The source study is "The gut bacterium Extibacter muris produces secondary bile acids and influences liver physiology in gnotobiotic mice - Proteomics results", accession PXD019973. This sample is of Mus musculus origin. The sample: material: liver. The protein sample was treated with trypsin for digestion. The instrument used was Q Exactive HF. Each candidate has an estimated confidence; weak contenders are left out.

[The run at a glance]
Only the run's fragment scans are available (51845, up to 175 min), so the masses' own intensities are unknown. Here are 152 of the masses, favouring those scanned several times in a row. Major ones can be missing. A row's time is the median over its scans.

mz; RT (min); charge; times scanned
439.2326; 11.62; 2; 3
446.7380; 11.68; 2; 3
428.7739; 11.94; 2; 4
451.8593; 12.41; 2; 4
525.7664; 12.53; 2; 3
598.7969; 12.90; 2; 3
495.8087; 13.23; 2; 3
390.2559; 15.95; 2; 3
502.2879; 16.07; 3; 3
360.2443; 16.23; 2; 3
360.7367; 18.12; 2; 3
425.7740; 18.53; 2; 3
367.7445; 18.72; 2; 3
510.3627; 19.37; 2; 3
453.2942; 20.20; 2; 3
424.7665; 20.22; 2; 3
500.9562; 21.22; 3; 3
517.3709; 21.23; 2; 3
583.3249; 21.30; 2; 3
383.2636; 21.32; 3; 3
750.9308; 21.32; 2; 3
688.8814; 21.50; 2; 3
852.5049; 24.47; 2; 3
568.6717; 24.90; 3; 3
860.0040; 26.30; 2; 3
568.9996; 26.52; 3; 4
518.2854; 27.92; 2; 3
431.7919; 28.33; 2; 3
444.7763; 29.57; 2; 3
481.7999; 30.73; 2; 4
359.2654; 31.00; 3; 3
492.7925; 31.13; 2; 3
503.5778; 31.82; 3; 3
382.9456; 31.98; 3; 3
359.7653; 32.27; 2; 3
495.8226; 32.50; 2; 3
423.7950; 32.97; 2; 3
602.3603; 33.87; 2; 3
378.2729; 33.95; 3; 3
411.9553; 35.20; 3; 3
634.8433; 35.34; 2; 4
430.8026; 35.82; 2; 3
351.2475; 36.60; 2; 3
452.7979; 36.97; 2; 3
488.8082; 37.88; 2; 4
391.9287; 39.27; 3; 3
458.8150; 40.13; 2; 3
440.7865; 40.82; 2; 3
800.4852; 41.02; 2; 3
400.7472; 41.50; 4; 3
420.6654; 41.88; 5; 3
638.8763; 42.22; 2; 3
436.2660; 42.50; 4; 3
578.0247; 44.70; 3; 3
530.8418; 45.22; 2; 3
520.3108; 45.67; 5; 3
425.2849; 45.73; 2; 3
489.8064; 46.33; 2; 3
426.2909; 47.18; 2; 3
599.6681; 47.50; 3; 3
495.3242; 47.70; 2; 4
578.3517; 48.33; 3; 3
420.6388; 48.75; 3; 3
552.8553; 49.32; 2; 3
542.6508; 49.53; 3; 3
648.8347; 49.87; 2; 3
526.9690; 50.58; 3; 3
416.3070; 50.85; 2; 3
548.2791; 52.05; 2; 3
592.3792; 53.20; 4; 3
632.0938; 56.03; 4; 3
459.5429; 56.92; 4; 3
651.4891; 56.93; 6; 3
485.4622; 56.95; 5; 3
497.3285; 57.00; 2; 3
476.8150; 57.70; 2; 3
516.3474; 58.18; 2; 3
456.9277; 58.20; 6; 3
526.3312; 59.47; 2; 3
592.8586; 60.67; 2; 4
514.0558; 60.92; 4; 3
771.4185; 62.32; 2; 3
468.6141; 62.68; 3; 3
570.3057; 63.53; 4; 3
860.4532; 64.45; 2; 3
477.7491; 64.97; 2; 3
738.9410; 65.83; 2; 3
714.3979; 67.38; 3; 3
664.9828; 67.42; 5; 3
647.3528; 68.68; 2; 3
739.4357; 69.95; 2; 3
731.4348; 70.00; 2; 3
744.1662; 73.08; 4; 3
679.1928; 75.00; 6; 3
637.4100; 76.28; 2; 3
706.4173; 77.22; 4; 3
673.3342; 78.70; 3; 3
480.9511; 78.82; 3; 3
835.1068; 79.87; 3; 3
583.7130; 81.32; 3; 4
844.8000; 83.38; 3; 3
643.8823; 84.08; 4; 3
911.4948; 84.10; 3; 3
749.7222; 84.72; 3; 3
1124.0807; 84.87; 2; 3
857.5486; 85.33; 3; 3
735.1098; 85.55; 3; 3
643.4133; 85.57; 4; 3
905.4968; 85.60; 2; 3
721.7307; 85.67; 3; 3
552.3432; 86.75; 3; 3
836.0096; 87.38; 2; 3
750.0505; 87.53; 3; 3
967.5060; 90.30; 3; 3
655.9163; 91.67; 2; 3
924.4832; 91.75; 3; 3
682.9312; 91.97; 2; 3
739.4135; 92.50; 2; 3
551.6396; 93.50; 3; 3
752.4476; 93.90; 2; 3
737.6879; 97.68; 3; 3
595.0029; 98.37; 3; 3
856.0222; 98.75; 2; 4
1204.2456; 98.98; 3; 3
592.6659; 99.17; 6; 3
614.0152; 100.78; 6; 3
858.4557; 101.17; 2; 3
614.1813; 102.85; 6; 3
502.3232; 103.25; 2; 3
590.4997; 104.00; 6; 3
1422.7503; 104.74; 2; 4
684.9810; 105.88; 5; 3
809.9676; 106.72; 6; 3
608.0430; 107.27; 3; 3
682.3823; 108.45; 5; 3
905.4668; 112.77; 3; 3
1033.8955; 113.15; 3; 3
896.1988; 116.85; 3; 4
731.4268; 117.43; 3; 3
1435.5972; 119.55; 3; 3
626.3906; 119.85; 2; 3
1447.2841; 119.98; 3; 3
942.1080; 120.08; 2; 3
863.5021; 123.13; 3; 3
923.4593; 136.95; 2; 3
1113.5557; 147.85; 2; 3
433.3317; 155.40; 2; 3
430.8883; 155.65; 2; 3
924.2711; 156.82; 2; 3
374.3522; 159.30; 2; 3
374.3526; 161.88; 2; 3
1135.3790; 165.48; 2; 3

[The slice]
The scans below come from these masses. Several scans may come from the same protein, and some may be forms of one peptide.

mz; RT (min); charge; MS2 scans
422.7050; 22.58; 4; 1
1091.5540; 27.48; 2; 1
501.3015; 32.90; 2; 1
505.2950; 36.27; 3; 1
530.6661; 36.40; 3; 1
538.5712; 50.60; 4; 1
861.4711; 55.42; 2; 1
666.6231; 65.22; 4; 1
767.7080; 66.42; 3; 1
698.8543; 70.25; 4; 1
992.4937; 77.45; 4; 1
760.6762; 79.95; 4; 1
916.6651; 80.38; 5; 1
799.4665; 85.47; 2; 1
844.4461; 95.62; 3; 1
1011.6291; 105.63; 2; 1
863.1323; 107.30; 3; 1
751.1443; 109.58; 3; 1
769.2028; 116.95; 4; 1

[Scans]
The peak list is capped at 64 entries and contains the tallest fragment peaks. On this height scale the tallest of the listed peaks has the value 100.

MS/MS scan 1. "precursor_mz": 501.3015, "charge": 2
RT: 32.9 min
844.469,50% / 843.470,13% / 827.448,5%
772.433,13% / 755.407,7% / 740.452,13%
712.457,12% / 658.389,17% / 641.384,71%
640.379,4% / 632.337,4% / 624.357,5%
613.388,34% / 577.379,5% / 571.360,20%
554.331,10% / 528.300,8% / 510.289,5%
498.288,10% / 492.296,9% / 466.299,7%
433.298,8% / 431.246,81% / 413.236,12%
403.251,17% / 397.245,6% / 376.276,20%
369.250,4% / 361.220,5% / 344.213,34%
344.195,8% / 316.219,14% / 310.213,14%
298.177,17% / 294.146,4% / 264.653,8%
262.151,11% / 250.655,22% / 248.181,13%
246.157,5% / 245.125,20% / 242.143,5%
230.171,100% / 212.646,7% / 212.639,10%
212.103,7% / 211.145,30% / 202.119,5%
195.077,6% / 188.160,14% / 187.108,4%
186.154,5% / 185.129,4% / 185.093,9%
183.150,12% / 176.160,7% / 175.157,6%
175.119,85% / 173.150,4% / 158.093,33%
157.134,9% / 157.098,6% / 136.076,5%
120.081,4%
Peptide candidates:
1) (+229.16)-NSPLVSR, near certain, 99%
Ions assigned:
844.469,50% (unassigned) / 843.470,13% (unassigned) / 827.448,5% (unassigned)
772.433,13% (unassigned) / 755.407,7% (unassigned) / 740.452,13% (b5)
712.457,12% (a5) / 658.389,17% (y6) / 641.384,71% (b4)
640.379,4% (y6-H2O) / 632.337,4% (unassigned) / 624.357,5% (b4-NH3)
613.388,34% (a4) / 577.379,5% (unassigned) / 571.360,20% (y5)
554.331,10% (y5-NH3) / 528.300,8% (b3) / 510.289,5% (b3-H2O)
498.288,10% (unassigned) / 492.296,9% (prec-H2O^2+) / 466.299,7% (unassigned)
433.298,8% (unassigned) / 431.246,81% (b2) / 413.236,12% (b2-H2O)
403.251,17% (a2) / 397.245,6% (int. SPLV) / 376.276,20% (unassigned)
369.250,4% (unassigned) / 361.220,5% (y3) / 344.213,34% (b1)
344.195,8% (y3-NH3) / 316.219,14% (a1) / 310.213,14% (int. PLV)
298.177,17% (int. SPL) / 294.146,4% (unassigned) / 264.653,8% (unassigned)
262.151,11% (y2) / 250.655,22% (unassigned) / 248.181,13% (unassigned)
246.157,5% (unassigned) / 245.125,20% (y2-NH3) / 242.143,5% (unassigned)
230.171,100% (intact tag) / 212.646,7% (unassigned) / 212.639,10% (unassigned)
212.103,7% (unassigned) / 211.145,30% (int. PL) / 202.119,5% (unassigned)
195.077,6% (unassigned) / 188.160,14% (unassigned) / 187.108,4% (int. VS)
186.154,5% (unassigned) / 185.129,4% (unassigned) / 185.093,9% (int. SP)
183.150,12% (int. PL-CO) / 176.160,7% (unassigned) / 175.157,6% (unassigned)
175.119,85% (y1) / 173.150,4% (unassigned) / 158.093,33% (y1-NH3)
157.134,9% (unassigned) / 157.098,6% (int. SP-CO) / 136.076,5% (unassigned)
120.081,4% (unassigned)

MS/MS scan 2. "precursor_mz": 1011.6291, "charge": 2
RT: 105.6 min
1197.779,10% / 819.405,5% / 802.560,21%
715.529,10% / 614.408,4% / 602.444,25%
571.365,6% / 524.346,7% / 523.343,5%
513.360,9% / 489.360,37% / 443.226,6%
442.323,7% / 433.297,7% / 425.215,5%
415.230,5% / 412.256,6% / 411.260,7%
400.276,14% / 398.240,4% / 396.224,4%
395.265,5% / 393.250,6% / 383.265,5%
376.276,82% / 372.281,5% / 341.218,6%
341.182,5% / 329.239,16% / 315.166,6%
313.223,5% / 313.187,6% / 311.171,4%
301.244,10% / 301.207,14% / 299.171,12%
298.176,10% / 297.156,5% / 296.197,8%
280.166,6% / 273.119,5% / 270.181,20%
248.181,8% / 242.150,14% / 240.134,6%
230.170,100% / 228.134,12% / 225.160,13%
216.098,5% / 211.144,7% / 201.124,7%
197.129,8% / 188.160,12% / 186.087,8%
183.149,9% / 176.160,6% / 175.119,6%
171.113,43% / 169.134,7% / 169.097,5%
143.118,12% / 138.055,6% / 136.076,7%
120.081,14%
Peptide candidates:
1) VAVLGASGGIGQPLSLLLK(+229.16), near certain, 99%
Ions assigned:
1197.779,10% (y9) / 819.405,5% (unassigned) / 802.560,21% (y5)
715.529,10% (y4) / 614.408,4% (unassigned) / 602.444,25% (y3)
571.365,6% (unassigned) / 524.346,7% (int. PLSLL) / 523.343,5% (unassigned)
513.360,9% (unassigned) / 489.360,37% (y2) / 443.226,6% (unassigned)
442.323,7% (unassigned) / 433.297,7% (unassigned) / 425.215,5% (unassigned)
415.230,5% (unassigned) / 412.256,6% (unassigned) / 411.260,7% (int. PLSL)
400.276,14% (unassigned) / 398.240,4% (unassigned) / 396.224,4% (int. IGQP)
395.265,5% (unassigned) / 393.250,6% (unassigned) / 383.265,5% (b4)
376.276,82% (y1) / 372.281,5% (unassigned) / 341.218,6% (int. AVLG)
341.182,5% (unassigned) / 329.239,16% (unassigned) / 315.166,6% (int. SGGI)
313.223,5% (unassigned) / 313.187,6% (unassigned) / 311.171,4% (unassigned)
301.244,10% (unassigned) / 301.207,14% (unassigned) / 299.171,12% (int. IGQ)
298.176,10% (int. PLS) / 297.156,5% (unassigned) / 296.197,8% (unassigned)
280.166,6% (int. PLS-H2O) / 273.119,5% (int. GASG) / 270.181,20% (b3)
248.181,8% (unassigned) / 242.150,14% (int. LGA) / 240.134,6% (unassigned)
230.170,100% (intact tag) / 228.134,12% (int. GGI) / 225.160,13% (unassigned)
216.098,5% (int. GAS) / 211.144,7% (unassigned) / 201.124,7% (unassigned)
197.129,8% (unassigned) / 188.160,12% (unassigned) / 186.087,8% (unassigned)
183.149,9% (unassigned) / 176.160,6% (unassigned) / 175.119,6% (unassigned)
171.113,43% (b2) / 169.134,7% (unassigned) / 169.097,5% (unassigned)
143.118,12% (a2) / 138.055,6% (unassigned) / 136.076,7% (unassigned)
120.081,14% (unassigned)

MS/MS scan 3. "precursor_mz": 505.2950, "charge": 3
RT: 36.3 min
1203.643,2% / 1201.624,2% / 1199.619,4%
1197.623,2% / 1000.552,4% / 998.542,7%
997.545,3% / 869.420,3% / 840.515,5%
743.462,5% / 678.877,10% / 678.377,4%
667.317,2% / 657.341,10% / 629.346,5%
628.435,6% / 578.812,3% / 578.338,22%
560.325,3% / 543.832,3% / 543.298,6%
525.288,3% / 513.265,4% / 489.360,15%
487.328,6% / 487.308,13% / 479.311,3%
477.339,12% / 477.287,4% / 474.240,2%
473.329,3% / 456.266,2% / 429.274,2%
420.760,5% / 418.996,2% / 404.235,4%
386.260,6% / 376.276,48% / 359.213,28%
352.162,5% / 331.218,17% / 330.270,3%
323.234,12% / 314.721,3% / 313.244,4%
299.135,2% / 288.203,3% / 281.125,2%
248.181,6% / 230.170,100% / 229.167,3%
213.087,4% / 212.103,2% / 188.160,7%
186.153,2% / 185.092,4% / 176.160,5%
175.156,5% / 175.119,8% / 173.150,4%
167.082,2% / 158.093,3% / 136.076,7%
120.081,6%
Peptide candidates:
1) (+229.16)-EPSNPDRLK(+229.16), near certain, 99%
Ions assigned:
1203.643,2% (unassigned) / 1201.624,2% (unassigned) / 1199.619,4% (unassigned)
1197.623,2% (unassigned) / 1000.552,4% (unassigned) / 998.542,7% (unassigned)
997.545,3% (unassigned) / 869.420,3% (b6) / 840.515,5% (y5-NH3)
743.462,5% (y4-NH3) / 678.877,10% (unassigned) / 678.377,4% (unassigned)
667.317,2% (int. PSNPDR) / 657.341,10% (b4) / 629.346,5% (a4)
628.435,6% (y3-NH3) / 578.812,3% (unassigned) / 578.338,22% (y8^2+)
560.325,3% (unassigned) / 543.832,3% (unassigned) / 543.298,6% (b3)
525.288,3% (b3-H2O) / 513.265,4% (b7^2+) / 489.360,15% (y2)
487.328,6% (unassigned) / 487.308,13% (unassigned) / 479.311,3% (unassigned)
477.339,12% (unassigned) / 477.287,4% (y6-H2O^2+) / 474.240,2% (unassigned)
473.329,3% (unassigned) / 456.266,2% (b2) / 429.274,2% (y5^2+)
420.760,5% (y5-NH3^2+) / 418.996,2% (unassigned) / 404.235,4% (unassigned)
386.260,6% (unassigned) / 376.276,48% (y1) / 359.213,28% (b1)
352.162,5% (unassigned) / 331.218,17% (a1) / 330.270,3% (unassigned)
323.234,12% (y3^2+) / 314.721,3% (y3-NH3^2+) / 313.244,4% (unassigned)
299.135,2% (int. PSN) / 288.203,3% (unassigned) / 281.125,2% (int. PSN-H2O)
248.181,6% (unassigned) / 230.170,100% (intact tag) / 229.167,3% (unassigned)
213.087,4% (int. PD) / 212.103,2% (int. NP) / 188.160,7% (unassigned)
186.153,2% (unassigned) / 185.092,4% (int. PS) / 176.160,5% (unassigned)
175.156,5% (unassigned) / 175.119,8% (unassigned) / 173.150,4% (unassigned)
167.082,2% (int. PS-H2O) / 158.093,3% (unassigned) / 136.076,7% (unassigned)
120.081,6% (unassigned)

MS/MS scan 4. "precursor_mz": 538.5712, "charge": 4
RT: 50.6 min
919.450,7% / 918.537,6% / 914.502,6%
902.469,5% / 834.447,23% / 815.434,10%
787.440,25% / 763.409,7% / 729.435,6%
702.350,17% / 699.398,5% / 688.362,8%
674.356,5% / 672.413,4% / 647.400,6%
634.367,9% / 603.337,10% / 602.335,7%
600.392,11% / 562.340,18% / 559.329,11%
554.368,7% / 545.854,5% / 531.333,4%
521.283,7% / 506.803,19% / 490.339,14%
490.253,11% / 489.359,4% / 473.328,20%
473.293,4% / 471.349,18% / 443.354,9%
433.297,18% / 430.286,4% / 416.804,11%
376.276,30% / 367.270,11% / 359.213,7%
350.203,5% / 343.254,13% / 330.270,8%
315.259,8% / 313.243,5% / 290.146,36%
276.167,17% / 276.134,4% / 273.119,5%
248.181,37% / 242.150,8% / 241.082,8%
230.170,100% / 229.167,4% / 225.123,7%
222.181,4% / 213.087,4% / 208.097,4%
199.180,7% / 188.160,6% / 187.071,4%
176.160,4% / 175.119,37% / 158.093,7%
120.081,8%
Peptide candidates: no reliable match

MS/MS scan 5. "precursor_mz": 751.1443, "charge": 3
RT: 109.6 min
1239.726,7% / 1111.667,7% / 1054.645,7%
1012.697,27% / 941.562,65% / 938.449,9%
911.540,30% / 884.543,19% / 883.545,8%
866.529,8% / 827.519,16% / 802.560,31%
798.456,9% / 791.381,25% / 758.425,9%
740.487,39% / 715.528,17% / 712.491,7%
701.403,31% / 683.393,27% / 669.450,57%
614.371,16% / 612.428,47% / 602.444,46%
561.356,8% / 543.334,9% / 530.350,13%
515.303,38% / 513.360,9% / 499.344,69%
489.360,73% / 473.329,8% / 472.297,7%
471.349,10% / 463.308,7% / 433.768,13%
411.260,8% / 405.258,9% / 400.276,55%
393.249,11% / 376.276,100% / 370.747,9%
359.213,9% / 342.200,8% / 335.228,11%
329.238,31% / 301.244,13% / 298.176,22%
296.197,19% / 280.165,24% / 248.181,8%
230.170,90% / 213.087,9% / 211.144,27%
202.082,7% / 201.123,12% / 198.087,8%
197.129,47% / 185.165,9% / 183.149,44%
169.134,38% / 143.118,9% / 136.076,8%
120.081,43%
Against scan 2, this peptide measures about 229.17 Da heavier. Shared peaks include that scan's y1, y2, y3, y4 and y5. Shifted by that mass: that scan's b2 to 400.276, b3 to 499.344, b4 to 612.428.
Peptide candidates:
1) (+229.16)-VAVLGASGGIGQPLSLLLK(+229.16), near certain, 99%
Ions assigned:
1239.726,7% (b12) / 1111.667,7% (b11) / 1054.645,7% (b10)
1012.697,27% (y7) / 941.562,65% (b9) / 938.449,9% (unassigned)
911.540,30% (unassigned) / 884.543,19% (b8) / 883.545,8% (unassigned)
866.529,8% (b8-H2O) / 827.519,16% (b7) / 802.560,31% (y5)
798.456,9% (unassigned) / 791.381,25% (unassigned) / 758.425,9% (unassigned)
740.487,39% (b6) / 715.528,17% (y4) / 712.491,7% (a6)
701.403,31% (unassigned) / 683.393,27% (unassigned) / 669.450,57% (b5)
614.371,16% (unassigned) / 612.428,47% (b4) / 602.444,46% (y3)
561.356,8% (unassigned) / 543.334,9% (unassigned) / 530.350,13% (unassigned)
515.303,38% (unassigned) / 513.360,9% (unassigned) / 499.344,69% (b3)
489.360,73% (y2) / 473.329,8% (unassigned) / 472.297,7% (unassigned)
471.349,10% (a3) / 463.308,7% (unassigned) / 433.768,13% (unassigned)
411.260,8% (int. PLSL) / 405.258,9% (unassigned) / 400.276,55% (b2)
393.249,11% (unassigned) / 376.276,100% (y1) / 370.747,9% (unassigned)
359.213,9% (unassigned) / 342.200,8% (unassigned) / 335.228,11% (unassigned)
329.238,31% (b1) / 301.244,13% (a1) / 298.176,22% (int. PLS)
296.197,19% (unassigned) / 280.165,24% (int. PLS-H2O) / 248.181,8% (unassigned)
230.170,90% (intact tag) / 213.087,9% (unassigned) / 211.144,27% (int. PL)
202.082,7% (int. SGG) / 201.123,12% (int. LS) / 198.087,8% (unassigned)
197.129,47% (unassigned) / 185.165,9% (unassigned) / 183.149,44% (int. PL-CO)
169.134,38% (unassigned) / 143.118,9% (unassigned) / 136.076,8% (unassigned)
120.081,43% (unassigned)

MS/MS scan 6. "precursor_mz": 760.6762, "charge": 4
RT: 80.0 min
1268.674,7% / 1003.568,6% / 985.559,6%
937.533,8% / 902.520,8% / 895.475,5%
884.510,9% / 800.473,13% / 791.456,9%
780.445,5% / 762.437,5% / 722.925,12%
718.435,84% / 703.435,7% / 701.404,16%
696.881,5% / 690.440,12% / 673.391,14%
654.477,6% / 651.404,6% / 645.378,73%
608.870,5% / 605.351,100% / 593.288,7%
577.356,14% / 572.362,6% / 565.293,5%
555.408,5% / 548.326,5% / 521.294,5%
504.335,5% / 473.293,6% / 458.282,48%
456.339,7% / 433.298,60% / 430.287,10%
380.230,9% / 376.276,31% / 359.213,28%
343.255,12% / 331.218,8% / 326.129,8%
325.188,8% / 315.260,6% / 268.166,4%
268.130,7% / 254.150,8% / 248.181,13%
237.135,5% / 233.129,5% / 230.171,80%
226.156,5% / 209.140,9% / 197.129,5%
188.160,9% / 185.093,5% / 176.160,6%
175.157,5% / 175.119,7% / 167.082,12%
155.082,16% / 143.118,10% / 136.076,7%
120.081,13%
Peptide candidates:
1) (+229.16)-EVFLPSTPGLGMHVEVK(+229.16)DPDGK(+229.16), near certain, 99%
Ions assigned:
1268.674,7% (unassigned) / 1003.568,6% (b7) / 985.559,6% (b7-H2O)
937.533,8% (unassigned) / 902.520,8% (b6) / 895.475,5% (unassigned)
884.510,9% (b6-H2O) / 800.473,13% (unassigned) / 791.456,9% (y10^2+)
780.445,5% (unassigned) / 762.437,5% (unassigned) / 722.925,12% (y9^2+)
718.435,84% (b4) / 703.435,7% (unassigned) / 701.404,16% (int. EVK(+229.16)D)
696.881,5% (unassigned) / 690.440,12% (a4) / 673.391,14% (y8^2+)
654.477,6% (unassigned) / 651.404,6% (unassigned) / 645.378,73% (y4)
608.870,5% (y7^2+) / 605.351,100% (b3) / 593.288,7% (int. PGLGMH)
577.356,14% (a3) / 572.362,6% (int. VK(+229.16)D) / 565.293,5% (unassigned)
555.408,5% (unassigned) / 548.326,5% (y3) / 521.294,5% (unassigned)
504.335,5% (unassigned) / 473.293,6% (int. K(+229.16)D) / 458.282,48% (b2)
456.339,7% (unassigned) / 433.298,60% (y2) / 430.287,10% (a2)
380.230,9% (unassigned) / 376.276,31% (y1) / 359.213,28% (b1)
343.255,12% (unassigned) / 331.218,8% (a1) / 326.129,8% (int. GMH)
325.188,8% (int. PGLG) / 315.260,6% (unassigned) / 268.166,4% (int. PGL)
268.130,7% (unassigned) / 254.150,8% (unassigned) / 248.181,13% (unassigned)
237.135,5% (int. HV) / 233.129,5% (unassigned) / 230.171,80% (intact tag)
226.156,5% (unassigned) / 209.140,9% (int. HV-CO) / 197.129,5% (unassigned)
188.160,9% (unassigned) / 185.093,5% (int. PS) / 176.160,6% (unassigned)
175.157,5% (unassigned) / 175.119,7% (unassigned) / 167.082,12% (int. PS-H2O)
155.082,16% (int. PG) / 143.118,10% (unassigned) / 136.076,7% (unassigned)
120.081,13% (immonium F)

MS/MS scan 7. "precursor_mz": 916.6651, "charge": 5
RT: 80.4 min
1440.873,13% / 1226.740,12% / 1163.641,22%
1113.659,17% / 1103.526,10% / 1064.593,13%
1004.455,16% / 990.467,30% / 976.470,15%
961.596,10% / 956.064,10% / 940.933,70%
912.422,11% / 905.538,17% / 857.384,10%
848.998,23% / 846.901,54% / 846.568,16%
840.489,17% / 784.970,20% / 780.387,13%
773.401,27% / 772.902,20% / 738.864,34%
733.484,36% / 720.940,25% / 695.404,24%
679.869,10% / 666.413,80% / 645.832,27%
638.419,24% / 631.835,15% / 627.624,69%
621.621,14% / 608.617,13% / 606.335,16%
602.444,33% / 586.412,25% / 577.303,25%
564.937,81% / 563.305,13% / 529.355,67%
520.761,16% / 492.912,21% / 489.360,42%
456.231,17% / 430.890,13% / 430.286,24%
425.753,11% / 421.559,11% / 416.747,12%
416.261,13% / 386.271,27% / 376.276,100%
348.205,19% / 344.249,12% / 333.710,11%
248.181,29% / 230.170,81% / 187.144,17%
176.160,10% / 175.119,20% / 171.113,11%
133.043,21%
Peptide candidates:
1) (+229.16)-RPPDAGGC(+57.02)LHADTDMGVLC(+57.02)PTGC(+57.02)TLQQTLLNQERPIK(+229.16) isolated at M+1, near certain, 99%
Ions assigned:
1440.873,13% (y10) / 1226.740,12% (y8) / 1163.641,22% (y18^2+)
1113.659,17% (y7) / 1103.526,10% (unassigned) / 1064.593,13% (y16^2+)
1004.455,16% (unassigned) / 990.467,30% (b17^2+) / 976.470,15% (unassigned)
961.596,10% (unassigned) / 956.064,10% (y14^2+) / 940.933,70% (b16^2+)
912.422,11% (b15^2+) / 905.538,17% (y13^2+) / 857.384,10% (unassigned)
848.998,23% (y12^2+) / 846.901,54% (b14^2+) / 846.568,16% (unassigned)
840.489,17% (y12-NH3^2+) / 784.970,20% (y11^2+) / 780.387,13% (b13-H2O^2+)
773.401,27% (unassigned) / 772.902,20% (unassigned) / 738.864,34% (b12^2+)
733.484,36% (unassigned) / 720.940,25% (y10^2+) / 695.404,24% (b4)
679.869,10% (unassigned) / 666.413,80% (unassigned) / 645.832,27% (b10^2+)
638.419,24% (unassigned) / 631.835,15% (unassigned) / 627.624,69% (b16^3+)
621.621,14% (unassigned) / 608.617,13% (b15^3+) / 606.335,16% (unassigned)
602.444,33% (unassigned) / 586.412,25% (y3) / 577.303,25% (b9^2+)
564.937,81% (b14^3+) / 563.305,13% (unassigned) / 529.355,67% (unassigned)
520.761,16% (b8^2+) / 492.912,21% (b12^3+) / 489.360,42% (y2)
456.231,17% (unassigned) / 430.890,13% (b10^3+) / 430.286,24% (unassigned)
425.753,11% (unassigned) / 421.559,11% (unassigned) / 416.747,12% (unassigned)
416.261,13% (unassigned) / 386.271,27% (b1) / 376.276,100% (y1)
348.205,19% (b4^2+) / 344.249,12% (unassigned) / 333.710,11% (unassigned)
248.181,29% (unassigned) / 230.170,81% (intact tag) / 187.144,17% (unassigned)
176.160,10% (unassigned) / 175.119,20% (unassigned) / 171.113,11% (unassigned)
133.043,21% (immonium C(cam))

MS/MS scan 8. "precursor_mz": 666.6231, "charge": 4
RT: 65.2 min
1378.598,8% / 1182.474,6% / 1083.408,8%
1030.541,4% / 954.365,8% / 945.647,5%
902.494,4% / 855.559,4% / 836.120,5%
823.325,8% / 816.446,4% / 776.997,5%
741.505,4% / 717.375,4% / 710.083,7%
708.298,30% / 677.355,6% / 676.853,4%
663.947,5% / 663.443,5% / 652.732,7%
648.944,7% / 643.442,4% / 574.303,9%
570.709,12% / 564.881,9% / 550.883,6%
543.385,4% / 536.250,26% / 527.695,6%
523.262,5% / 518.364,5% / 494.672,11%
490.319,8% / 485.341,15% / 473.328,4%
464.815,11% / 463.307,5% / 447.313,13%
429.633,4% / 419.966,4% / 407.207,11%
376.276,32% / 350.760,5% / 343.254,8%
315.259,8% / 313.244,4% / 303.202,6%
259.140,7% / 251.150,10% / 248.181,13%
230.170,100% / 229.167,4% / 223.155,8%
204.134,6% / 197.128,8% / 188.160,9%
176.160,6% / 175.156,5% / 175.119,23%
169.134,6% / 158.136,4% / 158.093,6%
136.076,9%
Peptide candidates:
1) (+229.16)-IK(+229.16)VEK(+229.16)PVVEMDGDEMTR, near certain, 99%
Ions assigned:
1378.598,8% (y12) / 1182.474,6% (y10) / 1083.408,8% (y9)
1030.541,4% (unassigned) / 954.365,8% (y8) / 945.647,5% (unassigned)
902.494,4% (unassigned) / 855.559,4% (b9^2+) / 836.120,5% (unassigned)
823.325,8% (y7) / 816.446,4% (unassigned) / 776.997,5% (unassigned)
741.505,4% (b7^2+) / 717.375,4% (unassigned) / 710.083,7% (b13^3+)
708.298,30% (y6) / 677.355,6% (unassigned) / 676.853,4% (unassigned)
663.947,5% (unassigned) / 663.443,5% (unassigned) / 652.732,7% (b11^3+)
648.944,7% (unassigned) / 643.442,4% (b5^2+) / 574.303,9% (unassigned)
570.709,12% (b9^3+) / 564.881,9% (unassigned) / 550.883,6% (unassigned)
543.385,4% (unassigned) / 536.250,26% (y4) / 527.695,6% (b8^3+)
523.262,5% (unassigned) / 518.364,5% (unassigned) / 494.672,11% (b7^3+)
490.319,8% (unassigned) / 485.341,15% (unassigned) / 473.328,4% (unassigned)
464.815,11% (b4^2+) / 463.307,5% (unassigned) / 447.313,13% (unassigned)
429.633,4% (unassigned) / 419.966,4% (unassigned) / 407.207,11% (y3)
376.276,32% (unassigned) / 350.760,5% (b2^2+) / 343.254,8% (b1)
315.259,8% (a1) / 313.244,4% (unassigned) / 303.202,6% (unassigned)
259.140,7% (y2-NH3) / 251.150,10% (unassigned) / 248.181,13% (unassigned)
230.170,100% (intact tag) / 229.167,4% (unassigned) / 223.155,8% (unassigned)
204.134,6% (unassigned) / 197.128,8% (unassigned) / 188.160,9% (unassigned)
176.160,6% (unassigned) / 175.156,5% (unassigned) / 175.119,23% (y1)
169.134,6% (unassigned) / 158.136,4% (unassigned) / 158.093,6% (y1-NH3)
136.076,9% (unassigned)

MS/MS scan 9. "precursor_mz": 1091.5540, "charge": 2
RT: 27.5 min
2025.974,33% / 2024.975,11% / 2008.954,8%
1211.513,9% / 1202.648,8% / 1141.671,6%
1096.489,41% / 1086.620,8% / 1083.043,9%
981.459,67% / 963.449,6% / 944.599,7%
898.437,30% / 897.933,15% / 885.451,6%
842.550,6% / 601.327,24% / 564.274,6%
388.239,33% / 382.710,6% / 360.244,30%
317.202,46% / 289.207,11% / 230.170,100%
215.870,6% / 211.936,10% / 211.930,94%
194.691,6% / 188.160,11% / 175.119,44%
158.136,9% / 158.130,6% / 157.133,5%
Peptide candidates:
1) (+229.16)-SAPK(+229.16)EDDASASTSQSSR, near certain, 99%
Ions assigned:
2025.974,33% (unassigned) / 2024.975,11% (unassigned) / 2008.954,8% (unassigned)
1211.513,9% (y12) / 1202.648,8% (unassigned) / 1141.671,6% (unassigned)
1096.489,41% (y11) / 1086.620,8% (b6) / 1083.043,9% (prec-NH3^2+)
981.459,67% (y10) / 963.449,6% (y10-H2O) / 944.599,7% (unassigned)
898.437,30% (y15^2+ M+1) / 897.933,15% (y15^2+) / 885.451,6% (int. PK(+229.16)EDDA)
842.550,6% (b4) / 601.327,24% (unassigned) / 564.274,6% (y5)
388.239,33% (b2) / 382.710,6% (unassigned) / 360.244,30% (a2)
317.202,46% (b1) / 289.207,11% (a1) / 230.170,100% (intact tag)
215.870,6% (unassigned) / 211.936,10% (unassigned) / 211.930,94% (unassigned)
194.691,6% (unassigned) / 188.160,11% (unassigned) / 175.119,44% (y1)
158.136,9% (unassigned) / 158.130,6% (unassigned) / 157.133,5% (unassigned)

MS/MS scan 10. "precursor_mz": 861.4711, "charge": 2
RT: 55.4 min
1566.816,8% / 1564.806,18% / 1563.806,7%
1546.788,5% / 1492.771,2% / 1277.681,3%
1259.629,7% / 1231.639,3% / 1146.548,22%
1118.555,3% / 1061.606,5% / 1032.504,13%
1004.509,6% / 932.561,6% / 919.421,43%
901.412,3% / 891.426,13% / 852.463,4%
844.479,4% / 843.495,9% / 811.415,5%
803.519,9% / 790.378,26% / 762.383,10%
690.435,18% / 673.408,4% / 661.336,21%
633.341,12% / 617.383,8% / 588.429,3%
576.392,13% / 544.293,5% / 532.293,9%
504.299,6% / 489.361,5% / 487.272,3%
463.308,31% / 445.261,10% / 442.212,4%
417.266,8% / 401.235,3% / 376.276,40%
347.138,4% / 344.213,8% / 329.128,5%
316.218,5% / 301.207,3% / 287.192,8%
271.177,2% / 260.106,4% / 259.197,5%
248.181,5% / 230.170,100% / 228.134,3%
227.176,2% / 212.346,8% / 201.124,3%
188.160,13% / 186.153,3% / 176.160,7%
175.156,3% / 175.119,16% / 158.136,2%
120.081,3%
Peptide candidates:
1) (+229.16)-GGTSEEEINLSK(+229.16), near certain, 99%
Ions assigned:
1566.816,8% (unassigned) / 1564.806,18% (unassigned) / 1563.806,7% (unassigned)
1546.788,5% (unassigned) / 1492.771,2% (unassigned) / 1277.681,3% (y9)
1259.629,7% (b10) / 1231.639,3% (a10) / 1146.548,22% (b9)
1118.555,3% (a9) / 1061.606,5% (y7) / 1032.504,13% (b8)
1004.509,6% (a8) / 932.561,6% (y6) / 919.421,43% (b7)
901.412,3% (b7-H2O) / 891.426,13% (a7) / 852.463,4% (prec-H2O^2+)
844.479,4% (unassigned) / 843.495,9% (unassigned) / 811.415,5% (unassigned)
803.519,9% (y5) / 790.378,26% (b6) / 762.383,10% (a6)
690.435,18% (y4) / 673.408,4% (y4-NH3) / 661.336,21% (b5)
633.341,12% (a5) / 617.383,8% (unassigned) / 588.429,3% (unassigned)
576.392,13% (y3) / 544.293,5% (unassigned) / 532.293,9% (b4)
504.299,6% (a4) / 489.361,5% (unassigned) / 487.272,3% (unassigned)
463.308,31% (y2) / 445.261,10% (b3) / 442.212,4% (unassigned)
417.266,8% (a3) / 401.235,3% (unassigned) / 376.276,40% (y1)
347.138,4% (unassigned) / 344.213,8% (b2) / 329.128,5% (unassigned)
316.218,5% (a2) / 301.207,3% (unassigned) / 287.192,8% (b1)
271.177,2% (unassigned) / 260.106,4% (unassigned) / 259.197,5% (a1)
248.181,5% (unassigned) / 230.170,100% (intact tag) / 228.134,3% (int. IN)
227.176,2% (unassigned) / 212.346,8% (unassigned) / 201.124,3% (int. LS)
188.160,13% (unassigned) / 186.153,3% (unassigned) / 176.160,7% (unassigned)
175.156,3% (unassigned) / 175.119,16% (unassigned) / 158.136,2% (unassigned)
120.081,3% (unassigned)

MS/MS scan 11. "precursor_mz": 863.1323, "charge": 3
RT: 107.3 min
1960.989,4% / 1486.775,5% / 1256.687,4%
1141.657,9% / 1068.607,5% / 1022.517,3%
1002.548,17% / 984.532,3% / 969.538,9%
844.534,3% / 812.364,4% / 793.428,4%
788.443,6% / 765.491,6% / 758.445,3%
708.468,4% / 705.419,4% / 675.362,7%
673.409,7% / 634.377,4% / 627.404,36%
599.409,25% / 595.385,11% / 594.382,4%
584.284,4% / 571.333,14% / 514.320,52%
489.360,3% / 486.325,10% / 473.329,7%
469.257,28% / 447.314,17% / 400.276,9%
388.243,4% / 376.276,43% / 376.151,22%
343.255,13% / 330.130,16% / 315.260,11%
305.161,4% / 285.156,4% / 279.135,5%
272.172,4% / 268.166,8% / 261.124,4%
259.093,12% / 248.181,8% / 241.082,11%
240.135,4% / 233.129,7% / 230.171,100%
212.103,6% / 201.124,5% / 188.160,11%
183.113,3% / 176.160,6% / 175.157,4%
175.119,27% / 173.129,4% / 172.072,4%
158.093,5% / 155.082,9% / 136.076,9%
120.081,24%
Peptide candidates:
1) (+229.16)-LGNLPYDVTEDSIK(+229.16)DFFR, near certain, 99%
Ions assigned:
1960.989,4% (y14) / 1486.775,5% (y10) / 1256.687,4% (y8)
1141.657,9% (y7) / 1068.607,5% (unassigned) / 1022.517,3% (unassigned)
1002.548,17% (b7) / 984.532,3% (b7-H2O) / 969.538,9% (unassigned)
844.534,3% (unassigned) / 812.364,4% (unassigned) / 793.428,4% (y11^2+)
788.443,6% (unassigned) / 765.491,6% (unassigned) / 758.445,3% (unassigned)
708.468,4% (unassigned) / 705.419,4% (unassigned) / 675.362,7% (unassigned)
673.409,7% (int. DSIK(+229.16)) / 634.377,4% (unassigned) / 627.404,36% (b4)
599.409,25% (a4) / 595.385,11% (unassigned) / 594.382,4% (unassigned)
584.284,4% (y4) / 571.333,14% (y7^2+) / 514.320,52% (b3)
489.360,3% (unassigned) / 486.325,10% (a3) / 473.329,7% (unassigned)
469.257,28% (y3) / 447.314,17% (unassigned) / 400.276,9% (b2)
388.243,4% (unassigned) / 376.276,43% (unassigned) / 376.151,22% (int. PYD)
343.255,13% (b1) / 330.130,16% (unassigned) / 315.260,11% (a1)
305.161,4% (y2-NH3) / 285.156,4% (int. GNL) / 279.135,5% (unassigned)
272.172,4% (unassigned) / 268.166,8% (unassigned) / 261.124,4% (unassigned)
259.093,12% (unassigned) / 248.181,8% (unassigned) / 241.082,11% (unassigned)
240.135,4% (unassigned) / 233.129,7% (unassigned) / 230.171,100% (intact tag)
212.103,6% (unassigned) / 201.124,5% (unassigned) / 188.160,11% (unassigned)
183.113,3% (unassigned) / 176.160,6% (unassigned) / 175.157,4% (unassigned)
175.119,27% (y1) / 173.129,4% (unassigned) / 172.072,4% (unassigned)
158.093,5% (y1-NH3) / 155.082,9% (unassigned) / 136.076,9% (immonium Y)
120.081,24% (immonium F)

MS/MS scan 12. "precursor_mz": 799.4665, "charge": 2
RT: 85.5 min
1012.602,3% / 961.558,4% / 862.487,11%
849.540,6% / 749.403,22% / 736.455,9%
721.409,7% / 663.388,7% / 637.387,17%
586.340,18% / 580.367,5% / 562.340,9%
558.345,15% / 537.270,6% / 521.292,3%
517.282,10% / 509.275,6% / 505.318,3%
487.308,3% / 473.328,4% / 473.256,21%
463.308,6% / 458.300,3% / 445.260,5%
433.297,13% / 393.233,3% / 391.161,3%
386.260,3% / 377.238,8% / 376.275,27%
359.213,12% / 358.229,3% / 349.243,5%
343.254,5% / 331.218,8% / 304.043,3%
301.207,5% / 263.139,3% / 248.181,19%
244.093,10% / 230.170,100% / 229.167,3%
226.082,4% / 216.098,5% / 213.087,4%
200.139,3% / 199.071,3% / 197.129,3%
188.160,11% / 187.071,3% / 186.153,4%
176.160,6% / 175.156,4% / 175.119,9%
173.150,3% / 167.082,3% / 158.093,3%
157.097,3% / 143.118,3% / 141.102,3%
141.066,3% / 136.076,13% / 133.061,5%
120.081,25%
Peptide candidates:
1) (+229.16)-ENLYLVGFGK(+229.16), very likely, 90%
Ions assigned:
1012.602,3% (y7) / 961.558,4% (b6) / 862.487,11% (b5)
849.540,6% (y6) / 749.403,22% (b4) / 736.455,9% (y5)
721.409,7% (a4) / 663.388,7% (unassigned) / 637.387,17% (y4)
586.340,18% (b3) / 580.367,5% (y3) / 562.340,9% (unassigned)
558.345,15% (a3) / 537.270,6% (unassigned) / 521.292,3% (unassigned)
517.282,10% (unassigned) / 509.275,6% (unassigned) / 505.318,3% (unassigned)
487.308,3% (unassigned) / 473.328,4% (unassigned) / 473.256,21% (b2)
463.308,6% (unassigned) / 458.300,3% (unassigned) / 445.260,5% (a2)
433.297,13% (y2) / 393.233,3% (unassigned) / 391.161,3% (unassigned)
386.260,3% (unassigned) / 377.238,8% (unassigned) / 376.275,27% (y1)
359.213,12% (b1) / 358.229,3% (unassigned) / 349.243,5% (unassigned)
343.254,5% (unassigned) / 331.218,8% (a1) / 304.043,3% (unassigned)
301.207,5% (unassigned) / 263.139,3% (unassigned) / 248.181,19% (unassigned)
244.093,10% (unassigned) / 230.170,100% (intact tag) / 229.167,3% (unassigned)
226.082,4% (unassigned) / 216.098,5% (unassigned) / 213.087,4% (unassigned)
200.139,3% (unassigned) / 199.071,3% (unassigned) / 197.129,3% (unassigned)
188.160,11% (unassigned) / 187.071,3% (unassigned) / 186.153,4% (unassigned)
176.160,6% (unassigned) / 175.156,4% (unassigned) / 175.119,9% (unassigned)
173.150,3% (unassigned) / 167.082,3% (unassigned) / 158.093,3% (unassigned)
157.097,3% (int. VG) / 143.118,3% (unassigned) / 141.102,3% (unassigned)
141.066,3% (unassigned) / 136.076,13% (immonium Y) / 133.061,5% (unassigned)
120.081,25% (immonium F)

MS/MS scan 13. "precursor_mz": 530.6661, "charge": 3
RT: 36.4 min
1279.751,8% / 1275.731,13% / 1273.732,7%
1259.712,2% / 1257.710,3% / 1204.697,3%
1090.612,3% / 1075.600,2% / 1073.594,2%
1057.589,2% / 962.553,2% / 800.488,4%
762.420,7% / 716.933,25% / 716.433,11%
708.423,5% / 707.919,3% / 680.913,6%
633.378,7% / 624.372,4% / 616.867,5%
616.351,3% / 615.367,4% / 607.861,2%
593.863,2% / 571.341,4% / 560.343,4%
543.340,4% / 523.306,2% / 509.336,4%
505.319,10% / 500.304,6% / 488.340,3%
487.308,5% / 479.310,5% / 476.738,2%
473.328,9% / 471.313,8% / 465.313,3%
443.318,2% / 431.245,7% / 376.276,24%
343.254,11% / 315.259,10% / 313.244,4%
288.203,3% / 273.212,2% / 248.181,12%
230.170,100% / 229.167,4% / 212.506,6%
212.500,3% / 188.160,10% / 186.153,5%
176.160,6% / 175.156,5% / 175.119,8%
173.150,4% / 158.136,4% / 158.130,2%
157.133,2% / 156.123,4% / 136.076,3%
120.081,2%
Peptide candidates:
1) (+229.16)-LQK(+229.16)EQEK(+229.16), near certain, 99%
Ions assigned:
1279.751,8% (unassigned) / 1275.731,13% (unassigned) / 1273.732,7% (unassigned)
1259.712,2% (unassigned) / 1257.710,3% (unassigned) / 1204.697,3% (unassigned)
1090.612,3% (unassigned) / 1075.600,2% (unassigned) / 1073.594,2% (unassigned)
1057.589,2% (unassigned) / 962.553,2% (unassigned) / 800.488,4% (unassigned)
762.420,7% (y4) / 716.933,25% (unassigned) / 716.433,11% (unassigned)
708.423,5% (unassigned) / 707.919,3% (unassigned) / 680.913,6% (unassigned)
633.378,7% (y3) / 624.372,4% (y6^2+) / 616.867,5% (unassigned)
616.351,3% (y3-NH3) / 615.367,4% (y3-H2O) / 607.861,2% (b6^2+)
593.863,2% (unassigned) / 571.341,4% (unassigned) / 560.343,4% (y5^2+)
543.340,4% (b5^2+) / 523.306,2% (unassigned) / 509.336,4% (unassigned)
505.319,10% (y2) / 500.304,6% (unassigned) / 488.340,3% (unassigned)
487.308,5% (y2-H2O) / 479.310,5% (b4^2+) / 476.738,2% (unassigned)
473.328,9% (unassigned) / 471.313,8% (b2) / 465.313,3% (unassigned)
443.318,2% (a2) / 431.245,7% (unassigned) / 376.276,24% (y1)
343.254,11% (b1) / 315.259,10% (a1) / 313.244,4% (unassigned)
288.203,3% (unassigned) / 273.212,2% (unassigned) / 248.181,12% (unassigned)
230.170,100% (intact tag) / 229.167,4% (unassigned) / 212.506,6% (unassigned)
212.500,3% (unassigned) / 188.160,10% (unassigned) / 186.153,5% (unassigned)
176.160,6% (unassigned) / 175.156,5% (unassigned) / 175.119,8% (unassigned)
173.150,4% (unassigned) / 158.136,4% (unassigned) / 158.130,2% (unassigned)
157.133,2% (unassigned) / 156.123,4% (unassigned) / 136.076,3% (unassigned)
120.081,2% (unassigned)

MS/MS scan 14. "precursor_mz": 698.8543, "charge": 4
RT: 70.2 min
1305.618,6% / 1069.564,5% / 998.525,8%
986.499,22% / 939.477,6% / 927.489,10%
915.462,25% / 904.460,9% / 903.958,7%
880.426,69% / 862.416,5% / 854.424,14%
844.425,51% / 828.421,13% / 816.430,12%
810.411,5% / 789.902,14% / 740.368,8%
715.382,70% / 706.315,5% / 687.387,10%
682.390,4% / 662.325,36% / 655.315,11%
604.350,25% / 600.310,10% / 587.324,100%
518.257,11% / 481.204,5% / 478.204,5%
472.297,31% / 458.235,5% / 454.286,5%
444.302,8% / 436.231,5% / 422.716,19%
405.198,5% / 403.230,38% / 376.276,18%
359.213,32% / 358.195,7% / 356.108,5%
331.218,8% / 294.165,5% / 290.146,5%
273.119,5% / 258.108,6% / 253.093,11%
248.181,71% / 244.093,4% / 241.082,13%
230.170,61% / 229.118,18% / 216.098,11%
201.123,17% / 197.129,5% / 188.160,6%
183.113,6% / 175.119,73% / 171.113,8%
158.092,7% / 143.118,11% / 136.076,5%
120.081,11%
Peptide candidates:
1) (+229.16)-EIDQEAAVEVSQLRDPQHDLDR, near certain, 99%
Ions assigned:
1305.618,6% (unassigned) / 1069.564,5% (unassigned) / 998.525,8% (unassigned)
986.499,22% (b7) / 939.477,6% (y16^2+) / 927.489,10% (unassigned)
915.462,25% (b6) / 904.460,9% (y15^2+ M+1) / 903.958,7% (y15^2+)
880.426,69% (y7) / 862.416,5% (y7-H2O) / 854.424,14% (y14^2+)
844.425,51% (b5) / 828.421,13% (unassigned) / 816.430,12% (a5)
810.411,5% (unassigned) / 789.902,14% (y13^2+) / 740.368,8% (y12^2+)
715.382,70% (b4) / 706.315,5% (int. PQHDLD) / 687.387,10% (a4)
682.390,4% (unassigned) / 662.325,36% (unassigned) / 655.315,11% (y5)
604.350,25% (unassigned) / 600.310,10% (unassigned) / 587.324,100% (b3)
518.257,11% (y4) / 481.204,5% (int. HDLD) / 478.204,5% (int. DPQH)
472.297,31% (b2) / 458.235,5% (unassigned) / 454.286,5% (b2-H2O)
444.302,8% (a2) / 436.231,5% (unassigned) / 422.716,19% (unassigned)
405.198,5% (unassigned) / 403.230,38% (y3) / 376.276,18% (unassigned)
359.213,32% (b1) / 358.195,7% (unassigned) / 356.108,5% (unassigned)
331.218,8% (a1) / 294.165,5% (unassigned) / 290.146,5% (y2)
273.119,5% (y2-NH3) / 258.108,6% (int. QE) / 253.093,11% (int. HD)
248.181,71% (unassigned) / 244.093,4% (int. DQ) / 241.082,13% (unassigned)
230.170,61% (intact tag) / 229.118,18% (int. ID) / 216.098,11% (int. SQ)
201.123,17% (int. ID-CO) / 197.129,5% (unassigned) / 188.160,6% (unassigned)
183.113,6% (unassigned) / 175.119,73% (y1) / 171.113,8% (int. AV)
158.092,7% (y1-NH3) / 143.118,11% (int. AV-CO) / 136.076,5% (unassigned)
120.081,11% (unassigned)

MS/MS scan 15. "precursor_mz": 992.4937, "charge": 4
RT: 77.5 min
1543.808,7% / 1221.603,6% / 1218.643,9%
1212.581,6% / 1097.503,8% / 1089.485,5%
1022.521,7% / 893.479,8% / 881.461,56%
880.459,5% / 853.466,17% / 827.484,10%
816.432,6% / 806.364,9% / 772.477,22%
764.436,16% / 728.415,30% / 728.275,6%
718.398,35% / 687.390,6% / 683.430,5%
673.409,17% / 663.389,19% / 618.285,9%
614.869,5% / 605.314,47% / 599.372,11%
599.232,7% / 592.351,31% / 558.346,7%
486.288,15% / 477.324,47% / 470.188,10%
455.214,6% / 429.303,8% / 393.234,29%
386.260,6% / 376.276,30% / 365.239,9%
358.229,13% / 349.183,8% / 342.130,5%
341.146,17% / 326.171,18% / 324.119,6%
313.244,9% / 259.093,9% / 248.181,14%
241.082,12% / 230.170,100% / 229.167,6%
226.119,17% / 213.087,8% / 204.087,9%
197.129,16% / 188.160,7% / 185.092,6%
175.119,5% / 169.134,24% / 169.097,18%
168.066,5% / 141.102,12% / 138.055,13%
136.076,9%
Peptide candidates:
1) (+229.16)-YPDLYPQDEEEEEEAK(+229.16)PVEPVEETADTK(+229.16), near certain, 99%
Ions assigned:
1543.808,7% (y12) / 1221.603,6% (b8) / 1218.643,9% (y9)
1212.581,6% (b16^2+) / 1097.503,8% (unassigned) / 1089.485,5% (unassigned)
1022.521,7% (y7) / 893.479,8% (y6) / 881.461,56% (b5)
880.459,5% (unassigned) / 853.466,17% (a5) / 827.484,10% (unassigned)
816.432,6% (unassigned) / 806.364,9% (unassigned) / 772.477,22% (unassigned)
764.436,16% (y5) / 728.415,30% (unassigned) / 728.275,6% (int. PQDEEE)
718.398,35% (b4) / 687.390,6% (int. EEAK(+229.16)) / 683.430,5% (int. K(+229.16)PVE)
673.409,17% (unassigned) / 663.389,19% (y4) / 618.285,9% (unassigned)
614.869,5% (unassigned) / 605.314,47% (b3) / 599.372,11% (unassigned)
599.232,7% (int. PQDEE) / 592.351,31% (y3) / 558.346,7% (int. EAK(+229.16))
486.288,15% (unassigned) / 477.324,47% (y2) / 470.188,10% (int. PQDE)
455.214,6% (int. EPVE) / 429.303,8% (unassigned) / 393.234,29% (b1)
386.260,6% (unassigned) / 376.276,30% (y1) / 365.239,9% (a1)
358.229,13% (unassigned) / 349.183,8% (unassigned) / 342.130,5% (unassigned)
341.146,17% (int. PQD) / 326.171,18% (int. PDL) / 324.119,6% (unassigned)
313.244,9% (unassigned) / 259.093,9% (unassigned) / 248.181,14% (unassigned)
241.082,12% (unassigned) / 230.170,100% (intact tag) / 229.167,6% (unassigned)
226.119,17% (unassigned) / 213.087,8% (unassigned) / 204.087,9% (unassigned)
197.129,16% (unassigned) / 188.160,7% (unassigned) / 185.092,6% (unassigned)
175.119,5% (unassigned) / 169.134,24% (unassigned) / 169.097,18% (unassigned)
168.066,5% (unassigned) / 141.102,12% (unassigned) / 138.055,13% (unassigned)
136.076,9% (immonium Y)

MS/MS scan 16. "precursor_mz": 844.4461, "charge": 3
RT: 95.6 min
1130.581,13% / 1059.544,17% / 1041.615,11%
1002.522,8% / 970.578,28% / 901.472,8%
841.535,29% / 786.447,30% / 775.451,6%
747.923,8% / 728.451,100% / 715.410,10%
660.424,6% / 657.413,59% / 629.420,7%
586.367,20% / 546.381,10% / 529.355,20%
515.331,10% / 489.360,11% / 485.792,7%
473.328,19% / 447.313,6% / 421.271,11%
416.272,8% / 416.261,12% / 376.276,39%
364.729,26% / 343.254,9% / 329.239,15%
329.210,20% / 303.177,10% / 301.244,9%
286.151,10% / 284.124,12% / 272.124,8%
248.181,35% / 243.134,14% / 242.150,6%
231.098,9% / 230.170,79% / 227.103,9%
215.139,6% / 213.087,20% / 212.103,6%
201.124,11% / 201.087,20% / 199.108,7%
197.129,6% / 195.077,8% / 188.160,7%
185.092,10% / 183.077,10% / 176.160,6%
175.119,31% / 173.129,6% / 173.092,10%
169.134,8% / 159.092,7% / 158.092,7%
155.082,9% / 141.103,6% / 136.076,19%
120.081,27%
Peptide candidates:
1) (+229.16)-VSLQALEAETEAGTDAEAVIQR isolated at M+1, near certain, 99%
Ions assigned:
1130.581,13% (y11) / 1059.544,17% (y10) / 1041.615,11% (b8)
1002.522,8% (y9) / 970.578,28% (b7) / 901.472,8% (y8)
841.535,29% (b6) / 786.447,30% (y7) / 775.451,6% (unassigned)
747.923,8% (unassigned) / 728.451,100% (b5) / 715.410,10% (y6)
660.424,6% (unassigned) / 657.413,59% (b4) / 629.420,7% (a4)
586.367,20% (y5) / 546.381,10% (unassigned) / 529.355,20% (b3)
515.331,10% (y4) / 489.360,11% (unassigned) / 485.792,7% (unassigned)
473.328,19% (unassigned) / 447.313,6% (unassigned) / 421.271,11% (unassigned)
416.272,8% (b2) / 416.261,12% (y3) / 376.276,39% (unassigned)
364.729,26% (unassigned) / 343.254,9% (unassigned) / 329.239,15% (b1)
329.210,20% (unassigned) / 303.177,10% (y2) / 301.244,9% (a1)
286.151,10% (y2-NH3) / 284.124,12% (unassigned) / 272.124,8% (int. AEA)
248.181,35% (unassigned) / 243.134,14% (int. LE) / 242.150,6% (int. LQ)
231.098,9% (int. ET) / 230.170,79% (intact tag) / 227.103,9% (unassigned)
215.139,6% (int. LE-CO) / 213.087,20% (int. ET-H2O) / 212.103,6% (unassigned)
201.124,11% (int. SL) / 201.087,20% (int. EA) / 199.108,7% (unassigned)
197.129,6% (unassigned) / 195.077,8% (unassigned) / 188.160,7% (unassigned)
185.092,10% (unassigned) / 183.077,10% (int. EA-H2O) / 176.160,6% (unassigned)
175.119,31% (y1) / 173.129,6% (int. SL-CO) / 173.092,10% (int. EA-CO)
169.134,8% (unassigned) / 159.092,7% (unassigned) / 158.092,7% (y1-NH3)
155.082,9% (unassigned) / 141.103,6% (unassigned) / 136.076,19% (unassigned)
120.081,27% (unassigned)

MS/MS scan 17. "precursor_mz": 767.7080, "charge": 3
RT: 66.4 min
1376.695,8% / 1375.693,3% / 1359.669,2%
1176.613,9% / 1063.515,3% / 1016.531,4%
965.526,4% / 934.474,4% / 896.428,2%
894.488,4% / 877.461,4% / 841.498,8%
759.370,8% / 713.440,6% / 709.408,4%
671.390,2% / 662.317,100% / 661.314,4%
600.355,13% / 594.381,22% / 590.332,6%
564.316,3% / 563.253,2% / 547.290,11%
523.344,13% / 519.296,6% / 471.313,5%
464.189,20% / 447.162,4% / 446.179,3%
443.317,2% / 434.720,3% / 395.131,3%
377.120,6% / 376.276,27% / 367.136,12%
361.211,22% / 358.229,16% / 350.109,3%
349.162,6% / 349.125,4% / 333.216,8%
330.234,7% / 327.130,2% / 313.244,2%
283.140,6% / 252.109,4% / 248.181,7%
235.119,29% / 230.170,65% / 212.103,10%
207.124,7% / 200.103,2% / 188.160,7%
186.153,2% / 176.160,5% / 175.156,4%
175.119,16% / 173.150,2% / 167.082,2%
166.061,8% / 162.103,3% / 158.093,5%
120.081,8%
Peptide candidates:
1) (+229.16)-MWDPHNDPNAQGDAFK(+229.16), near certain, 99%
Ions assigned:
1376.695,8% (unassigned) / 1375.693,3% (unassigned) / 1359.669,2% (unassigned)
1176.613,9% (y9) / 1063.515,3% (unassigned) / 1016.531,4% (unassigned)
965.526,4% (y7) / 934.474,4% (unassigned) / 896.428,2% (b5)
894.488,4% (y6) / 877.461,4% (y6-NH3) / 841.498,8% (unassigned)
759.370,8% (b4) / 713.440,6% (unassigned) / 709.408,4% (y4)
671.390,2% (unassigned) / 662.317,100% (b3) / 661.314,4% (unassigned)
600.355,13% (unassigned) / 594.381,22% (y3) / 590.332,6% (unassigned)
564.316,3% (unassigned) / 563.253,2% (b7^2+) / 547.290,11% (b2)
523.344,13% (y2) / 519.296,6% (a2) / 471.313,5% (unassigned)
464.189,20% (int. DPHN) / 447.162,4% (unassigned) / 446.179,3% (unassigned)
443.317,2% (unassigned) / 434.720,3% (unassigned) / 395.131,3% (unassigned)
377.120,6% (unassigned) / 376.276,27% (y1) / 367.136,12% (int. HND)
361.211,22% (b1) / 358.229,16% (unassigned) / 350.109,3% (unassigned)
349.162,6% (int. PHN) / 349.125,4% (unassigned) / 333.216,8% (a1)
330.234,7% (unassigned) / 327.130,2% (int. NDP) / 313.244,2% (unassigned)
283.140,6% (int. PNA) / 252.109,4% (int. HN) / 248.181,7% (unassigned)
235.119,29% (int. PH) / 230.170,65% (intact tag) / 212.103,10% (int. PN)
207.124,7% (int. PH-CO) / 200.103,2% (int. AQ) / 188.160,7% (unassigned)
186.153,2% (unassigned) / 176.160,5% (unassigned) / 175.156,4% (unassigned)
175.119,16% (unassigned) / 173.150,2% (unassigned) / 167.082,2% (unassigned)
166.061,8% (unassigned) / 162.103,3% (unassigned) / 158.093,5% (unassigned)
120.081,8% (immonium F)

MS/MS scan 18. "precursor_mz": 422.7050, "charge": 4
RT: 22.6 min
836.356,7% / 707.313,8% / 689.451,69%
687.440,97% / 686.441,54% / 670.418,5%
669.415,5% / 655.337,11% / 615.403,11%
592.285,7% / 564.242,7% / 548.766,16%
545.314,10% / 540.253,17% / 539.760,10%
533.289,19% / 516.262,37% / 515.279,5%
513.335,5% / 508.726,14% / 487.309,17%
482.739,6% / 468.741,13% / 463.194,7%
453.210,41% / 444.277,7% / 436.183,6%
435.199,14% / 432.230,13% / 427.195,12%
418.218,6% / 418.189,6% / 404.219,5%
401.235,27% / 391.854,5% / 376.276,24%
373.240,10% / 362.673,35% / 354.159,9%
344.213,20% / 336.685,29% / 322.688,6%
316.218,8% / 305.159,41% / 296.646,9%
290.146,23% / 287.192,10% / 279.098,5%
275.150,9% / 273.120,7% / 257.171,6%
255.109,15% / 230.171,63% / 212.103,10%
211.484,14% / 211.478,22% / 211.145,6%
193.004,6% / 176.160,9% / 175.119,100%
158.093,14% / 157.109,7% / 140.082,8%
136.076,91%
Peptide candidates:
1) (+229.16)-GGGDRYEDRYDR, near certain, 99%
Ions assigned:
836.356,7% (y6-NH3) / 707.313,8% (y5-NH3) / 689.451,69% (unassigned)
687.440,97% (unassigned) / 686.441,54% (unassigned) / 670.418,5% (unassigned)
669.415,5% (unassigned) / 655.337,11% (b5-NH3) / 615.403,11% (unassigned)
592.285,7% (y4-NH3) / 564.242,7% (int. DRYE) / 548.766,16% (unassigned)
545.314,10% (unassigned) / 540.253,17% (b8^2+) / 539.760,10% (unassigned)
533.289,19% (unassigned) / 516.262,37% (b4) / 515.279,5% (unassigned)
513.335,5% (unassigned) / 508.726,14% (y7^2+) / 487.309,17% (unassigned)
482.739,6% (b7^2+) / 468.741,13% (unassigned) / 463.194,7% (unassigned)
453.210,41% (y3) / 444.277,7% (unassigned) / 436.183,6% (y3-NH3)
435.199,14% (y3-H2O) / 432.230,13% (unassigned) / 427.195,12% (y6^2+)
418.218,6% (b6^2+) / 418.189,6% (y6-H2O^2+) / 404.219,5% (unassigned)
401.235,27% (b3) / 391.854,5% (unassigned) / 376.276,24% (unassigned)
373.240,10% (a3) / 362.673,35% (y5^2+) / 354.159,9% (y5-NH3^2+)
344.213,20% (b2) / 336.685,29% (b5^2+) / 322.688,6% (unassigned)
316.218,8% (a2) / 305.159,41% (y4^2+) / 296.646,9% (y4-NH3^2+)
290.146,23% (y2) / 287.192,10% (b1) / 279.098,5% (int. YD)
275.150,9% (unassigned) / 273.120,7% (y2-NH3) / 257.171,6% (unassigned)
255.109,15% (unassigned) / 230.171,63% (intact tag) / 212.103,10% (unassigned)
211.484,14% (unassigned) / 211.478,22% (unassigned) / 211.145,6% (unassigned)
193.004,6% (unassigned) / 176.160,9% (unassigned) / 175.119,100% (y1)
158.093,14% (y1-NH3) / 157.109,7% (y1-H2O) / 140.082,8% (unassigned)
136.076,91% (immonium Y)

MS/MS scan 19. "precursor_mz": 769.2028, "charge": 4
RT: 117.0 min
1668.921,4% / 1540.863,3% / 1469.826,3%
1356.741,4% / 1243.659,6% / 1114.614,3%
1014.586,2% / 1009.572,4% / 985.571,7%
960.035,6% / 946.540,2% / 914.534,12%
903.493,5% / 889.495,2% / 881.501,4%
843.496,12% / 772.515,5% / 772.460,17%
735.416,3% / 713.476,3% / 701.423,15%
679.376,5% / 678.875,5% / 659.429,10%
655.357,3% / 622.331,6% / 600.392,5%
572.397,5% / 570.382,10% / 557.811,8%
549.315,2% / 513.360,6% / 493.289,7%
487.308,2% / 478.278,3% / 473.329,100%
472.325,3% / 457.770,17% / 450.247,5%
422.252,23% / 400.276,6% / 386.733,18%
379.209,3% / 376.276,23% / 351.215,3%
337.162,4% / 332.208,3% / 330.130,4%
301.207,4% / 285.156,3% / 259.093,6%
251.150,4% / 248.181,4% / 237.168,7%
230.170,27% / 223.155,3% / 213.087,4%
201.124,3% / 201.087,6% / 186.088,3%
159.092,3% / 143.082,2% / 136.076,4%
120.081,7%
Peptide candidates:
1) (+229.16)-AVLGMAAAAEELLAQHLVQGVISVPK(+229.16), near certain, 99%
Ions assigned:
1668.921,4% (b15) / 1540.863,3% (b14) / 1469.826,3% (b13)
1356.741,4% (b12) / 1243.659,6% (b11) / 1114.614,3% (b10)
1014.586,2% (unassigned) / 1009.572,4% (b18^2+) / 985.571,7% (b9)
960.035,6% (b17^2+) / 946.540,2% (unassigned) / 914.534,12% (b8)
903.493,5% (b16^2+) / 889.495,2% (unassigned) / 881.501,4% (unassigned)
843.496,12% (b7) / 772.515,5% (y5) / 772.460,17% (b6)
735.416,3% (unassigned) / 713.476,3% (unassigned) / 701.423,15% (b5)
679.376,5% (unassigned) / 678.875,5% (unassigned) / 659.429,10% (y4)
655.357,3% (unassigned) / 622.331,6% (unassigned) / 600.392,5% (unassigned)
572.397,5% (y3) / 570.382,10% (b4) / 557.811,8% (unassigned)
549.315,2% (unassigned) / 513.360,6% (b3) / 493.289,7% (unassigned)
487.308,2% (unassigned) / 478.278,3% (int. QHLV) / 473.329,100% (y2)
472.325,3% (unassigned) / 457.770,17% (unassigned) / 450.247,5% (int. LAQH)
422.252,23% (unassigned) / 400.276,6% (b2) / 386.733,18% (unassigned)
379.209,3% (int. QHL) / 376.276,23% (y1) / 351.215,3% (unassigned)
337.162,4% (int. AQH) / 332.208,3% (unassigned) / 330.130,4% (int. AEE)
301.207,4% (b1) / 285.156,3% (int. VQG) / 259.093,6% (int. EE)
251.150,4% (int. HL) / 248.181,4% (unassigned) / 237.168,7% (y2^2+)
230.170,27% (intact tag) / 223.155,3% (int. HL-CO) / 213.087,4% (unassigned)
201.124,3% (int. IS) / 201.087,6% (int. AE) / 186.088,3% (int. QG)
159.092,3% (unassigned) / 143.082,2% (int. AA) / 136.076,4% (unassigned)
120.081,7% (unassigned)

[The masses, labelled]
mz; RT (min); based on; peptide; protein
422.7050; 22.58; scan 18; (+229.16)-GGGDRYEDRYDR; Eif4b
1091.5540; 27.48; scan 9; (+229.16)-SAPK(+229.16)EDDASASTSQSSR; Eif4b
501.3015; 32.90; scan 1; (+229.16)-NSPLVSR; Mdh2
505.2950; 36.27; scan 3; (+229.16)-EPSNPDRLK(+229.16); Eif4b
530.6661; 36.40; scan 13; (+229.16)-LQK(+229.16)EQEK(+229.16); Eif4b (or a close relative)
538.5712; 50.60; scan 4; unknown; -
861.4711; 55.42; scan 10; (+229.16)-GGTSEEEINLSK(+229.16); Ces1e
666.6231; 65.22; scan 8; (+229.16)-IK(+229.16)VEK(+229.16)PVVEMDGDEMTR; Idh2
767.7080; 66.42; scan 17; (+229.16)-MWDPHNDPNAQGDAFK(+229.16); Snrnp70
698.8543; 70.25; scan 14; (+229.16)-EIDQEAAVEVSQLRDPQHDLDR; Uqcrfs1
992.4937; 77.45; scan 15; (+229.16)-YPDLYPQDEEEEEEAK(+229.16)PVEPVEETADTK(+229.16); Chchd4
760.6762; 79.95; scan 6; (+229.16)-EVFLPSTPGLGMHVEVK(+229.16)DPDGK(+229.16); Tmed4
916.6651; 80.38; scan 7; (+229.16)-RPPDAGGC(+57.02)LHADTDMGVLC(+57.02)PTGC(+57.02)TLQQTLLNQERPIK(+229.16) isolated at M+1; Fgb
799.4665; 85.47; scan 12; (+229.16)-ENLYLVGFGK(+229.16); Glyctk
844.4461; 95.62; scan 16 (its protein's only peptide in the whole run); (+229.16)-VSLQALEAETEAGTDAEAVIQR isolated at M+1; Nhsl3 (or a close relative) (rests on one peptide)
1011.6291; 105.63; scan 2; VAVLGASGGIGQPLSLLLK(+229.16); Mdh2
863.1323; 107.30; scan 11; (+229.16)-LGNLPYDVTEDSIK(+229.16)DFFR; Eif4b
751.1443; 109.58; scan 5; (+229.16)-VAVLGASGGIGQPLSLLLK(+229.16); Mdh2
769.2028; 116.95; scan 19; (+229.16)-AVLGMAAAAEELLAQHLVQGVISVPK(+229.16); Glyctk

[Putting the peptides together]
- Scans 1, 2 and 5: 2 peptides of Malate dehydrogenase, mitochondrial (Mdh2, P08249). These scans cover residues 27-52 of its 338 residues.
- Scans 3, 9, 11, 13 and 18: 5 peptides of Eukaryotic translation initiation factor 4B (Eif4b, Q8BGD9). These scans cover residues 100-117, 129-137, 293-304, 340-356 and 380-386 of its 611 residues. 1 of the peptides could also come from a close relative.
- Scans 12 and 19: 2 peptides of Glycerate kinase (Glyctk, Q8QZY2). These scans cover residues 79-114 of its 523 residues.